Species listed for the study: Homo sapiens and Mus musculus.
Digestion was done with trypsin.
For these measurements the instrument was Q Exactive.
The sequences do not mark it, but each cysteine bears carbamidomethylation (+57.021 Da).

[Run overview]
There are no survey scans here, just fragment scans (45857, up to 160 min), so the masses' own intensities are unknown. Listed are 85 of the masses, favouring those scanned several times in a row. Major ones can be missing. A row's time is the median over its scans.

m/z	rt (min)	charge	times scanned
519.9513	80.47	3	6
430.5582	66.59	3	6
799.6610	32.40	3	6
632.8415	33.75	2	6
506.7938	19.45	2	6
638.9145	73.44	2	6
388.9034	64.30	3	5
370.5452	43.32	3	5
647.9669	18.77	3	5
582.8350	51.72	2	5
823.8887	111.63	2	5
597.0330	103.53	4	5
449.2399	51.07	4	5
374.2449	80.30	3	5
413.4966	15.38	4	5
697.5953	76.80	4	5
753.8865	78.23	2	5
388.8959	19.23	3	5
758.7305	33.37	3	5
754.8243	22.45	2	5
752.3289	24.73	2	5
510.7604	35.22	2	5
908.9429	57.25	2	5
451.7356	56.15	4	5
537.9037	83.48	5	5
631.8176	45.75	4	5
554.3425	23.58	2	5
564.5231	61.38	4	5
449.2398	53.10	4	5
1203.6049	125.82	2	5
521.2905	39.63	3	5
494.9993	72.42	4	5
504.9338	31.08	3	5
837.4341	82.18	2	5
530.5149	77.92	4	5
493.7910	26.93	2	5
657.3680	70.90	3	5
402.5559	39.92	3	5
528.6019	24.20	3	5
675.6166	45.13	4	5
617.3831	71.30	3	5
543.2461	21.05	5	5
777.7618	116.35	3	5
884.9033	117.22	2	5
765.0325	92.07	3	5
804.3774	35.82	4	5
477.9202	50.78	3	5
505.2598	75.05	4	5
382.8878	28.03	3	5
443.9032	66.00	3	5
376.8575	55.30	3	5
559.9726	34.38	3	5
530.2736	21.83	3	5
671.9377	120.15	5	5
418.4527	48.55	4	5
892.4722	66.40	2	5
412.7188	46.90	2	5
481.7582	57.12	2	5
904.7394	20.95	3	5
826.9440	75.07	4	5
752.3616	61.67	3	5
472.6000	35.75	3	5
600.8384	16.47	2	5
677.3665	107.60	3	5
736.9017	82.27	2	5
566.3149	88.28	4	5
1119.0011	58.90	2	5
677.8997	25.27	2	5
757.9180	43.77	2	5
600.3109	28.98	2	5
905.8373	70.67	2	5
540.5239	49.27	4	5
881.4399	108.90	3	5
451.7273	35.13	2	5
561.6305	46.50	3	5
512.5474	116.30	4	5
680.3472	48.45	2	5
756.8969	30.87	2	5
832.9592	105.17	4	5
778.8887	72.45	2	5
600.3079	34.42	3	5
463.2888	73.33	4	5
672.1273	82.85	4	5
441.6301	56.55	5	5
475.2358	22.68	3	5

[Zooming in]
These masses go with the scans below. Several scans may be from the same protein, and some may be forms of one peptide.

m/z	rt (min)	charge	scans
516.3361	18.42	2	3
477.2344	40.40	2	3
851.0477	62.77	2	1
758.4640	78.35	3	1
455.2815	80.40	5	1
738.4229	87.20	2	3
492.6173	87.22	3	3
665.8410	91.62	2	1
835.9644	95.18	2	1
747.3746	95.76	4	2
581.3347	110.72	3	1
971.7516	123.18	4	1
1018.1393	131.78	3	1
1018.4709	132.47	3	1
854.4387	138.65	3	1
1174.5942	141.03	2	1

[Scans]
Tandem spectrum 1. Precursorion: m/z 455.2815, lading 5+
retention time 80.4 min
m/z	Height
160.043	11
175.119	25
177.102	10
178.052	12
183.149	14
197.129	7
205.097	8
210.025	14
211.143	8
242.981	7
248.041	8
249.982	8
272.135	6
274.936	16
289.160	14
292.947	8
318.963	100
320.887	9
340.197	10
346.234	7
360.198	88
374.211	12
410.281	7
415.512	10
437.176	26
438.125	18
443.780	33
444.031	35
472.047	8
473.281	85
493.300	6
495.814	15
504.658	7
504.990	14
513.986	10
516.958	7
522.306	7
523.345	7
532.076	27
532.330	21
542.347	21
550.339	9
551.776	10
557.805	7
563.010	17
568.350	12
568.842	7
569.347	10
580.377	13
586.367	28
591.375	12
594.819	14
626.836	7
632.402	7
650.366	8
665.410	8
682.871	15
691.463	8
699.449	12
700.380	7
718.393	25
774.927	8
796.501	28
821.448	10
Assignment: FGNPRKPVLKPNKPLILANR [0.99]
Assigned peaks:
- y1, 175.119
- y2, 289.160
- y3, 360.198
- y4, 473.281
- y5, 586.367
- y6, 699.449
- y7, 796.501
- y10++, 568.350
- y11++, 632.402
- b2, 205.097
- b6, 700.380
- b10++, 569.347
- b15+++, 563.010
- y2-NH3, 272.135
- a2, 177.102
- int. KPN, 340.197
- int. PRKPVL, 691.463

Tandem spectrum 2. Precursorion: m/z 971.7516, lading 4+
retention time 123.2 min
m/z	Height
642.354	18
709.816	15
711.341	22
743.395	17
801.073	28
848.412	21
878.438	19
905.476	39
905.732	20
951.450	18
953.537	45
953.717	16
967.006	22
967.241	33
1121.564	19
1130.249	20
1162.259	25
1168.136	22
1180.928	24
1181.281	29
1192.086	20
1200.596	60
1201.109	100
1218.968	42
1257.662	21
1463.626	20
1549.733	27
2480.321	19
Assignment: QTLGPGTEQQGSHLNPEQLRLDVTTQTPLTPEQLR with an M+1 precursor [0.35]; or QTLGPGTEQQGSHLN(deam)PEQLRLDVTTQTPLTPEQLR [0.15]
The 1 Da shift has two readings: isotope or deamidation.
Assigned peaks (best match):
- y5, 642.354
- y6, 743.395
- y8, 953.537
- y20++, 1168.136
- y32+++, 1180.928
- b22++, 1200.596
- b22-NH3++, 1192.086
- p-H2O++++, 967.006
- p-NH3++++, 967.241

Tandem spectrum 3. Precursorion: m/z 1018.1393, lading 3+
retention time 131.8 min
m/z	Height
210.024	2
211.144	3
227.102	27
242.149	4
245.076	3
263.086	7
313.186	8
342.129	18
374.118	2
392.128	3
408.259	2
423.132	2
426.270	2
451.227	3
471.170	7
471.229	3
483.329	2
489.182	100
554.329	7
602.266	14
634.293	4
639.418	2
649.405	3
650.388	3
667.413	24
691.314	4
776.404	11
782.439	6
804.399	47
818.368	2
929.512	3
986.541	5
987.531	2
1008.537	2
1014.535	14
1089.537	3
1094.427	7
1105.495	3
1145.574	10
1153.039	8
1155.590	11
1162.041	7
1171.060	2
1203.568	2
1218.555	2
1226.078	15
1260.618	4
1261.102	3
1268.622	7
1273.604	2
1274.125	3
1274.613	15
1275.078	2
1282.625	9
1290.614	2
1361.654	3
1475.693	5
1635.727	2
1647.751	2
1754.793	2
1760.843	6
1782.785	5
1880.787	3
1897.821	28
Assignment: YREANGLPIMESNCFDPSKIQLPEDE [0.99]
Assigned peaks:
- y2, 263.086
- y3, 392.128
- y4, 489.182
- y5, 602.266
- y10, 1155.590
- b5, 634.293
- b6, 691.314
- b7, 804.399
- b8++, 451.227
- b9, 1014.535
- b10, 1145.574
- b11, 1274.613
- b12, 1361.654
- b13, 1475.693
- b14, 1635.727
- b14++, 818.368
- b15, 1782.785
- b16, 1897.821
- b19++, 1105.495
- b20++, 1162.041
- b21++, 1226.078
- b22++, 1282.625
- y2-H2O, 245.076
- y3-H2O, 374.118
- y4-H2O, 471.170
- b16-NH3, 1880.787
- b20-H2O++, 1153.039
- b22-H2O++, 1273.604
- a7, 776.404
- a9, 986.541
- a15, 1754.793
- int. LP, 211.144
- int. PE, 227.102
- int. IQ, 242.149
- int. PSK, 313.186
- int. PED, 342.129
- int. CFD, 423.132
- int. PSKI, 426.270
- int. REAN, 471.229
- int. KIQL, 483.329
- int. PSKIQ, 554.329
- int. PSKIQL, 667.413

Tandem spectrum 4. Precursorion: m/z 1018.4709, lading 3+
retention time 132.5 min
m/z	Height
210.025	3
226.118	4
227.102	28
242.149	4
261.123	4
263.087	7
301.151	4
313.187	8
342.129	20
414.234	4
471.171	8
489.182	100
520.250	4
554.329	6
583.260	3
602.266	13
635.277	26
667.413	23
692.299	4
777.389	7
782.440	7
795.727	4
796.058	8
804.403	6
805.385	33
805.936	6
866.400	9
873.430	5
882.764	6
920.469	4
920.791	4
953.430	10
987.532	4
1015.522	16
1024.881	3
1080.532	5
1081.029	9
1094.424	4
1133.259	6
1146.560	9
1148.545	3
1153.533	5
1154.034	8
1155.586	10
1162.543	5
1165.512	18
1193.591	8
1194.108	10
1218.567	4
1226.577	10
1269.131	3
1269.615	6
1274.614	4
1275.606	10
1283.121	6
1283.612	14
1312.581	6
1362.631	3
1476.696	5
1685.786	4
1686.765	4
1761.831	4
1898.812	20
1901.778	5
Relative to scan 3, the neutral mass is about 0.99 Da heavier. Recurring here: that scan's y2, y4, y5 and y10. Shifted by that mass: that scan's b5 to 635.277, b6 to 692.299, b7 to 805.385, b9 to 1015.522, b10 to 1146.560.
Assignment: YREAN(deam)GLPIMESNCFDPSKIQLPEDE [0.90]
Assigned peaks:
- y2, 263.087
- y4, 489.182
- y5, 602.266
- y10, 1155.586
- b4, 520.250
- b5, 635.277
- b6, 692.299
- b7, 805.385
- b9, 1015.522
- b10, 1146.560
- b11, 1275.606
- b12, 1362.631
- b13, 1476.696
- b16, 1898.812
- b20++, 1162.543
- b21++, 1226.577
- b22++, 1283.121
- y4-H2O, 471.171
- b20-H2O++, 1153.533
- b20-NH3++, 1154.034
- b22-NH3++, 1274.614
- a7, 777.389
- int. PE, 227.102
- int. IQ, 242.149
- int. PSK, 313.187
- int. PED, 342.129
- int. PSKIQ, 554.329
- int. PSKIQL, 667.413
- b22++ isotope, 1283.612

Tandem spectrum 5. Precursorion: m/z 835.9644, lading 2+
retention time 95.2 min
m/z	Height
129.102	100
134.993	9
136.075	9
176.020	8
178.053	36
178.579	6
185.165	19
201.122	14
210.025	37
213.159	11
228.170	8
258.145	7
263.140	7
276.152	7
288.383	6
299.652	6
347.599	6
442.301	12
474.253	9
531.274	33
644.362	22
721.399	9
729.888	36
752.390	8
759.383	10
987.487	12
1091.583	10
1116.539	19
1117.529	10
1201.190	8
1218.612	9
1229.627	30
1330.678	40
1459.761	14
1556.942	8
Assignment: IVKTLEDIDLGPTEK [0.99]
Assigned peaks:
- y2, 276.152
- y4, 474.253
- y5, 531.274
- y6, 644.362
- y7, 759.383
- y9, 987.487
- y10, 1116.539
- y11, 1229.627
- y12, 1330.678
- y13++, 729.888
- b2, 213.159
- b4, 442.301
- y1-H2O, 129.102
- y2-H2O, 258.145
- a2, 185.165
- int. VK, 228.170

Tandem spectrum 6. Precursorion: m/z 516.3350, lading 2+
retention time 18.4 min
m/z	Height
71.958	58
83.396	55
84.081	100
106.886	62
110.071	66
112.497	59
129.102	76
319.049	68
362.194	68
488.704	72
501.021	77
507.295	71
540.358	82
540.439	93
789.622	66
Assignment: K(ac)LKINVFK [0.40]; or KLK(ac)INVFK [0.15]
The peaks do not settle the modification site.
Assigned peaks (best match):
- y4, 507.295
- y1-H2O, 129.102
- immonium K-NH3, 84.081

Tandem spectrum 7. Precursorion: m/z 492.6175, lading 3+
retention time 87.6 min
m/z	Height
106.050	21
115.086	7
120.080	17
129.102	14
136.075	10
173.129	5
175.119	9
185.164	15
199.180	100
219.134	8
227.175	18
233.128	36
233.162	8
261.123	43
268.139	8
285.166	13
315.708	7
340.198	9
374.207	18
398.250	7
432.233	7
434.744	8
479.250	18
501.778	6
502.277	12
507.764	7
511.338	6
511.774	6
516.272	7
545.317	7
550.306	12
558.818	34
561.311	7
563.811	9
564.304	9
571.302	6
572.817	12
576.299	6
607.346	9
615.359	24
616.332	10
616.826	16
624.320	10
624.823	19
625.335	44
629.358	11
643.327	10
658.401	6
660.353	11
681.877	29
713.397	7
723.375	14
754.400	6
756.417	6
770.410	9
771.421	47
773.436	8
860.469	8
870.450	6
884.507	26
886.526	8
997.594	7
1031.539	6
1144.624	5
Assignment: LLQRFPNKPYLS [0.99]
Assigned peaks:
- y1, 106.050
- y2, 219.134
- y4, 479.250
- y5, 607.346
- y9++, 561.311
- y10++, 625.335
- y11++, 681.877
- b2, 227.175
- b4, 511.338
- b5, 658.401
- b8, 997.594
- b10++, 629.358
- y10-H2O++, 616.332
- y10-NH3++, 616.826
- a2, 199.180
- int. PNK, 340.198
- int. PYL, 374.207
- int. LQR, 398.250
- int. QRF, 432.233
- int. LQRF, 545.317
- int. PNKPYL, 713.397
- immonium F, 120.080
- immonium Y, 136.075

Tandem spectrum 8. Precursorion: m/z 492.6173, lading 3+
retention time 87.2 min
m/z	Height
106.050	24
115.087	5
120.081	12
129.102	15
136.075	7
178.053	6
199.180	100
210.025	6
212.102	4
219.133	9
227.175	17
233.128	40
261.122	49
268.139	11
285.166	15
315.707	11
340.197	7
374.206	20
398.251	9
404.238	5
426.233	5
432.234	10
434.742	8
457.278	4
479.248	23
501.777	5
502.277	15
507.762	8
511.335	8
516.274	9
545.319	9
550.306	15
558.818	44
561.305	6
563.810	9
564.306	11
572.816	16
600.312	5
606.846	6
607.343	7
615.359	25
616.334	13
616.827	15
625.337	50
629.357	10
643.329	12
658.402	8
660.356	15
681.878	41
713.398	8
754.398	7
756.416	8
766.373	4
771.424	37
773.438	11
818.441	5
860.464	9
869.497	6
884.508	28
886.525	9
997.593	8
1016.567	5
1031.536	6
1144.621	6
Same precursor as scan 7 and at about the same time. The peaks in common include scan 7's b10++, y1, y2, y4, y5, y9++, y10++ and y11++.
Assignment: LLQRFPNKPYLS [0.99]
Assigned peaks:
- y1, 106.050
- y2, 219.133
- y4, 479.248
- y5, 607.343
- y7, 818.441
- y9++, 561.305
- y10++, 625.337
- y11++, 681.878
- b2, 227.175
- b4, 511.335
- b5, 658.402
- b7, 869.497
- b8, 997.593
- b10++, 629.357
- y10-H2O++, 616.334
- y10-NH3++, 616.827
- a2, 199.180
- int. PNK, 340.197
- int. PYL, 374.206
- int. LQR, 398.251
- int. QRF, 432.234
- int. LQRF, 545.319
- int. PNKPY, 600.312
- int. PNKPYL, 713.398
- immonium F, 120.081
- immonium Y, 136.075

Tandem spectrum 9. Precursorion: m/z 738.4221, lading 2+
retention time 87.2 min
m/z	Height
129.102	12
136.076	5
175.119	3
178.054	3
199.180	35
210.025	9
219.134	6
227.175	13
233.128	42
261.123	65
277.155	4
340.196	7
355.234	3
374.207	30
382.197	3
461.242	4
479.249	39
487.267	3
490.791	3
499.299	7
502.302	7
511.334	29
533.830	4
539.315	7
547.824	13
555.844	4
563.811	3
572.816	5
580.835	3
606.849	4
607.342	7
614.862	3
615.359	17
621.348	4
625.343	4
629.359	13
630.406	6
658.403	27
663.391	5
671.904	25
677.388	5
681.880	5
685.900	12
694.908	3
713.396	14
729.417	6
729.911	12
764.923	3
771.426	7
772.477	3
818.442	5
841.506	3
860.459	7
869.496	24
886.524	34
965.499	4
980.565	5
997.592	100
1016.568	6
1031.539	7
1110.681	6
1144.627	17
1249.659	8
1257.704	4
The same neutral mass as scan 8, in a different charge state and at about the same time. Shared peaks include scan 8's b8, b10++, y2, y4, y5, y7, y10++ and y11++.
Assignment: LLQRFPNKPYLS [0.99]
Assigned peaks:
- y2, 219.134
- y3, 382.197
- y4, 479.249
- y5, 607.342
- y7, 818.442
- y8, 965.499
- y10, 1249.659
- y10++, 625.343
- y11++, 681.880
- b2, 227.175
- b3, 355.234
- b4, 511.334
- b5, 658.403
- b7, 869.496
- b8, 997.592
- b8++, 499.299
- b9++, 547.824
- b10, 1257.704
- b10++, 629.359
- b11++, 685.900
- y4-H2O, 461.242
- b8-NH3, 980.565
- b8-NH3++, 490.791
- b9-NH3++, 539.315
- b11-NH3++, 677.388
- a2, 199.180
- a5, 630.406
- a7, 841.506
- p-H2O++, 729.417
- p-NH3++, 729.911
- int. PY-CO, 233.128
- int. PY, 261.123
- int. YL, 277.155
- int. PNK, 340.196
- int. PYL, 374.207
- int. FPNK, 487.267
- int. KPYL, 502.302
- int. PNKPYL, 713.396
- immonium Y, 136.076

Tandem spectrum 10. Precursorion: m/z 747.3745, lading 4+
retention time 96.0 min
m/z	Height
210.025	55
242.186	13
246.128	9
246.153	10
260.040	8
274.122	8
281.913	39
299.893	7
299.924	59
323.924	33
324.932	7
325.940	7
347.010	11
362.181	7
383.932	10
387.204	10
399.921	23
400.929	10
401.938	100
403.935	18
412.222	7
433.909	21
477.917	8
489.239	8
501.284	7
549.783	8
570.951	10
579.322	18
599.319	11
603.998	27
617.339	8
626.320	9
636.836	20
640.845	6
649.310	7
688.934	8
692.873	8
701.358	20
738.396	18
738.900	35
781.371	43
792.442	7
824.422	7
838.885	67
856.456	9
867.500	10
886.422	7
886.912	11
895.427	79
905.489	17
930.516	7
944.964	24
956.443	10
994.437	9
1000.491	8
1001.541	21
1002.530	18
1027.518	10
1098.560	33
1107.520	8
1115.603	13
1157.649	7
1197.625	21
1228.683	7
Assignment: KIPSLNVDCAVLDCEDGVAANKKNEAR [0.99]
Assigned peaks:
- y2, 246.153
- y4, 489.239
- y5, 617.339
- y8, 930.516
- y9, 1001.541
- y9++, 501.284
- y11, 1157.649
- y11++, 579.322
- y12++, 636.836
- y13++, 701.358
- y14++, 781.371
- y15++, 838.885
- y16++, 895.427
- y17++, 944.964
- b2, 242.186
- b8, 867.500
- b9, 1027.518
- b10, 1098.560
- b10++, 549.783
- b11, 1197.625
- b11++, 599.319
- y16-H2O++, 886.422
- y16-NH3++, 886.912
- int. PSLN, 412.222

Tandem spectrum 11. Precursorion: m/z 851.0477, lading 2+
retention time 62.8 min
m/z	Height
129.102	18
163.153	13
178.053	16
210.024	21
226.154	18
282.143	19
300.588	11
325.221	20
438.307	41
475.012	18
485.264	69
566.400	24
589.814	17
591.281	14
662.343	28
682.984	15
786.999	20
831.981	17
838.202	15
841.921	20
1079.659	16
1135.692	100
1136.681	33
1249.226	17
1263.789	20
Assignment: KPVLKPNKPLILANR [0.90]
Assigned peaks:
- y10, 1135.692
- y11, 1263.789
- y14++, 786.999
- b2, 226.154
- b3, 325.221
- b4, 438.307
- b5, 566.400

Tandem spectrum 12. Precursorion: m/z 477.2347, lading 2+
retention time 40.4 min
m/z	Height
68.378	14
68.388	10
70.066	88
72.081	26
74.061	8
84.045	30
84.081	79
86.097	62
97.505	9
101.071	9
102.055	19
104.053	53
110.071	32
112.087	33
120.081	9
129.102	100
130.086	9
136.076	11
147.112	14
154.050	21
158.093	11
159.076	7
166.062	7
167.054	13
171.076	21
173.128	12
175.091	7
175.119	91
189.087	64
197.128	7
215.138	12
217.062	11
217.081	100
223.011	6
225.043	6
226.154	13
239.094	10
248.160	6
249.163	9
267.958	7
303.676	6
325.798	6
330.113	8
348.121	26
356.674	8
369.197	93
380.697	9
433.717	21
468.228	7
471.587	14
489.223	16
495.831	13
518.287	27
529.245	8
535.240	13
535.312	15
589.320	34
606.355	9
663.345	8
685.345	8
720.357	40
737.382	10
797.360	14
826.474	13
Assignment: SEMAGFRR [0.85]
Assigned peaks:
- y1, 175.119
- y4, 535.312
- y5++, 303.676
- y6, 737.382
- y6++, 369.197
- y7++, 433.717
- b2, 217.081
- b3, 348.121
- y1-NH3, 158.093
- y4-NH3, 518.287
- y5-NH3, 589.320
- y6-NH3, 720.357
- b3-H2O, 330.113
- a2, 189.087
- p-H2O++, 468.228
- immonium E-H2O, 84.045
- immonium E, 102.055
- immonium M, 104.053
- immonium R-NH3, 112.087
- immonium F, 120.081

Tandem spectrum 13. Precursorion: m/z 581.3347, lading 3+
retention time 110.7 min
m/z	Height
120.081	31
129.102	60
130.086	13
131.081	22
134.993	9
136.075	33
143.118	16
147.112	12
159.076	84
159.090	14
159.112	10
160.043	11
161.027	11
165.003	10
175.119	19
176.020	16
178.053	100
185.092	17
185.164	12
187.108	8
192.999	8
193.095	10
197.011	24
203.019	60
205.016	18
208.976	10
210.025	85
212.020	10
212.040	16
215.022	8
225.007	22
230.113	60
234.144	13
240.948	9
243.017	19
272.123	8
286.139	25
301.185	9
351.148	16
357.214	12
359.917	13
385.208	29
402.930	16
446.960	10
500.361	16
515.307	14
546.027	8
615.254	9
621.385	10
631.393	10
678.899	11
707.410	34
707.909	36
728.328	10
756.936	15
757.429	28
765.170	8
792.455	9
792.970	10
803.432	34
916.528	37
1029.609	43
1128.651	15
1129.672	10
Assignment: TGAVGDLVIIGDRQLSK [0.99]
Assigned peaks:
- y1, 147.112
- y2, 234.144
- y5, 631.393
- y7, 803.432
- y8, 916.528
- y9, 1029.609
- y9++, 515.307
- y10, 1128.651
- y11++, 621.385
- y12++, 678.899
- y13++, 707.410
- y14++, 756.936
- y15++, 792.455
- b2, 159.076
- b3, 230.113
- y1-H2O, 129.102
- y1-NH3, 130.086
- a2, 131.081
- int. VGD, 272.123
- int. GDL, 286.139
- int. VGDL, 385.208
- y13++ isotope, 707.909

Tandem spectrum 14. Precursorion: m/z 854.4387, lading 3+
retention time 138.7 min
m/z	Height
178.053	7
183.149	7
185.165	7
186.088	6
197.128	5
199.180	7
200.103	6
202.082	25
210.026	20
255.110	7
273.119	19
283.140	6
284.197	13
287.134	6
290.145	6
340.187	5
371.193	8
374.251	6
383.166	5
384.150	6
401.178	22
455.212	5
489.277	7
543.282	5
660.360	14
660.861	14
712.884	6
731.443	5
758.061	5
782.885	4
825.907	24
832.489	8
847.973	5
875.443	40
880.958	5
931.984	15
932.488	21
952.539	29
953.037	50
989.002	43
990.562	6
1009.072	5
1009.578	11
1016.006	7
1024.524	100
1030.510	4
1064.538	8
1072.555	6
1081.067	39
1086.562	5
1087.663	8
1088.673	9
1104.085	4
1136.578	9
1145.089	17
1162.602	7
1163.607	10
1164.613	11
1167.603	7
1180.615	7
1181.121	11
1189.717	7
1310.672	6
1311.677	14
Assignment: NSAQIANLVSEDEAAFLASLERGR [0.90]
Assigned peaks:
- y12++, 660.360
- y15++, 825.907
- y16++, 875.443
- y17++, 931.984
- y18++, 989.002
- y19++, 1024.524
- y20++, 1081.067
- y21++, 1145.089
- y22++, 1180.615
- b2, 202.082
- b3, 273.119
- b4, 401.178
- y19-NH3++, 1016.006
- y20-NH3++, 1072.555
- y21-NH3++, 1136.578
- b3-H2O, 255.110
- b4-H2O, 383.166
- b4-NH3, 384.150
- int. AN, 186.088
- int. AQ, 200.103
- int. SAQ, 287.134
- y12++ isotope, 660.861
- y17++ isotope, 932.488
- y22++ isotope, 1181.121

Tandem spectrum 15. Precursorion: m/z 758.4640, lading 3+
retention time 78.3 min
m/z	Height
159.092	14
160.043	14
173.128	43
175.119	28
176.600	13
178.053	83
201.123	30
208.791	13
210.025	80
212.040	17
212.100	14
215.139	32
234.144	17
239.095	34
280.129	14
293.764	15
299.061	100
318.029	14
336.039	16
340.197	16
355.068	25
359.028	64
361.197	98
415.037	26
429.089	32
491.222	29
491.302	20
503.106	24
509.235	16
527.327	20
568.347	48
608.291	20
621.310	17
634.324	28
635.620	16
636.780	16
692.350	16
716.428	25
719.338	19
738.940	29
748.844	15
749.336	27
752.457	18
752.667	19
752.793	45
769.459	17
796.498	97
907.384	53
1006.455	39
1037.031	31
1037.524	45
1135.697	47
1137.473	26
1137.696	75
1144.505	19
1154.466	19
Assignment: FGNPRKPVLKPNKPLILANR with an M+1 precursor [0.50]
Assigned peaks:
- y1, 175.119
- y7, 796.498
- y10, 1135.697
- y10++, 568.347
- b10, 1137.696
- b13++, 738.940
- p-NH3+++, 752.457
- p-NH3+++ isotope, 752.793

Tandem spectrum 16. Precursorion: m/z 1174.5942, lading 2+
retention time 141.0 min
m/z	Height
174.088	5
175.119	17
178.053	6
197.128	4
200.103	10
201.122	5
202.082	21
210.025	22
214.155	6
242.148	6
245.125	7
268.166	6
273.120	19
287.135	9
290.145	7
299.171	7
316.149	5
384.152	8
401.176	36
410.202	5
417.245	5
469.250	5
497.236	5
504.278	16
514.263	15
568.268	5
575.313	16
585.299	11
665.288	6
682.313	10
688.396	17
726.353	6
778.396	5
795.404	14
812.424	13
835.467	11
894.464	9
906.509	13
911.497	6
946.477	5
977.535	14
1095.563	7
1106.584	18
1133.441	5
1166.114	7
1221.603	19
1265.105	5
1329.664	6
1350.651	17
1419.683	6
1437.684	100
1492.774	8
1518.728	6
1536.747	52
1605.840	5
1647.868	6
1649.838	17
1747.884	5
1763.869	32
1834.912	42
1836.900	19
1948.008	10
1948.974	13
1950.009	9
Compared with scan 14, this peptide measures about 213.12 Da lighter. The peaks in common include scan 14's b2, b3 and b4.
Assignment: NSAQIANLVSEDEAAFLASLER [0.99]
Assigned peaks:
- y1, 175.119
- y3, 417.245
- y4, 504.278
- y5, 575.313
- y6, 688.396
- y7, 835.467
- y8, 906.509
- y9, 977.535
- y10, 1106.584
- y11, 1221.603
- y12, 1350.651
- y13, 1437.684
- y14, 1536.747
- y15, 1649.838
- y16, 1763.869
- y17, 1834.912
- y18, 1948.008
- b2, 202.082
- b3, 273.120
- b4, 401.176
- b5, 514.263
- b6, 585.299
- b8, 812.424
- b9, 911.497
- y2-NH3, 287.135
- y13-H2O, 1419.683
- y14-H2O, 1518.728
- b4-NH3, 384.152
- b5-NH3, 497.236
- b6-NH3, 568.268
- b7-NH3, 682.313
- b8-NH3, 795.404
- b9-NH3, 894.464
- a2, 174.088
- a3, 245.125
- int. AQ, 200.103
- int. SL, 201.122
- int. QI-CO, 214.155
- int. QI, 242.148
- int. IAN, 299.171
- int. VSE, 316.149

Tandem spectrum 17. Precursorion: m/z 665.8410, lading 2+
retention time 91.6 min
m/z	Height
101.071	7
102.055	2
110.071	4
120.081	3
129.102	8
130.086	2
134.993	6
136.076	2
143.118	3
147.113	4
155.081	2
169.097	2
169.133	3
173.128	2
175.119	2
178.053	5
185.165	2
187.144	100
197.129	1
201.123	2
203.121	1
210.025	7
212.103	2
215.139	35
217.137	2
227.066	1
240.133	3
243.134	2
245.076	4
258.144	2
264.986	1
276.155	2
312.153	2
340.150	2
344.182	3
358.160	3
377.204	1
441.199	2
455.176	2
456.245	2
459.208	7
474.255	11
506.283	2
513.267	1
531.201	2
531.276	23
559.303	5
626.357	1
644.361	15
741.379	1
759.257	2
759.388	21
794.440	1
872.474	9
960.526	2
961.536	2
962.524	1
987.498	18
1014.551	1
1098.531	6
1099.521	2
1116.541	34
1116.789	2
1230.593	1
Compared with scan 5, this peptide measures about 340.25 Da lighter. Recurring here: that scan's y2, y4, y5, y6, y7, y9 and y10.
Assignment: TLEDIDLGPTEK [0.99]
Assigned peaks:
- y1, 147.113
- y2, 276.155
- y3, 377.204
- y4, 474.255
- y5, 531.276
- y6, 644.361
- y7, 759.388
- y8, 872.474
- y9, 987.498
- y10, 1116.541
- b2, 215.139
- b3, 344.182
- b4, 459.208
- y1-H2O, 129.102
- y1-NH3, 130.086
- y2-H2O, 258.144
- y4-H2O, 456.245
- y5-H2O, 513.267
- y7-H2O, 741.379
- y10-H2O, 1098.531
- y10-NH3, 1099.521
- b2-H2O, 197.129
- b4-H2O, 441.199
- a2, 187.144
- int. GP, 155.081
- int. ED-H2O, 227.066
- int. LE, 243.134
- int. ED, 245.076
- int. LED-H2O, 340.150
- int. LED, 358.160
- immonium E, 102.055

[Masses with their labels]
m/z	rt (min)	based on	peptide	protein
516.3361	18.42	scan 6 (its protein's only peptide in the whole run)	K(ac)LKINVFK (only a guess)	ZNF532, if the peptide is right (rests on one peptide)
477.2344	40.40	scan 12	SEMAGFRR	AARS2
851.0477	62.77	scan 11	KPVLKPNKPLILANR	CHCHD1
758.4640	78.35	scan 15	FGNPRKPVLKPNKPLILANR with an M+1 precursor (uncertain)	CHCHD1, if the peptide is right
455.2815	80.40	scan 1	FGNPRKPVLKPNKPLILANR	CHCHD1
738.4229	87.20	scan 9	LLQRFPNKPYLS	CHCHD1
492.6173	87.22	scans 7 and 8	LLQRFPNKPYLS	CHCHD1
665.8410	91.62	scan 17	TLEDIDLGPTEK	CLYBL
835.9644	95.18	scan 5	IVKTLEDIDLGPTEK	CLYBL
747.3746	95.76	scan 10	KIPSLNVDCAVLDCEDGVAANKKNEAR	CLYBL
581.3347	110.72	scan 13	TGAVGDLVIIGDRQLSK	AARS2
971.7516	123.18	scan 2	QTLGPGTEQQGSHLNPEQLRLDVTTQTPLTPEQLR with an M+1 precursor (only a guess)	AARS2, if the peptide is right
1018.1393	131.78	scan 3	YREANGLPIMESNCFDPSKIQLPEDE	NDUFB11
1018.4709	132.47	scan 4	YREAN(deam)GLPIMESNCFDPSKIQLPEDE	NDUFB11
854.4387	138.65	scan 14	NSAQIANLVSEDEAAFLASLERGR	AARS2
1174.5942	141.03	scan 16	NSAQIANLVSEDEAAFLASLER	AARS2

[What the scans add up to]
- Scans 1, 7, 8, 9 and 11: 3 peptides of Small ribosomal subunit protein mS37 (CHCHD1, Q96BP2). These scans cover residues 13-32 and 107-118 of its 118 residues. Scan 15 may belong here too.
- Scans 5, 10 and 17: 3 peptides of Citramalyl-CoA lyase, mitochondrial (CLYBL, Q8N0X4). These scans cover residues 61-87 and 90-104 of its 340 residues.
- Scans 12, 13, 14 and 16: 4 peptides of Alanine--tRNA ligase, mitochondrial (AARS2, Q5JTZ9). These scans cover residues 94-101, 393-416 and 757-773 of its 985 residues. Scan 2 may belong here too.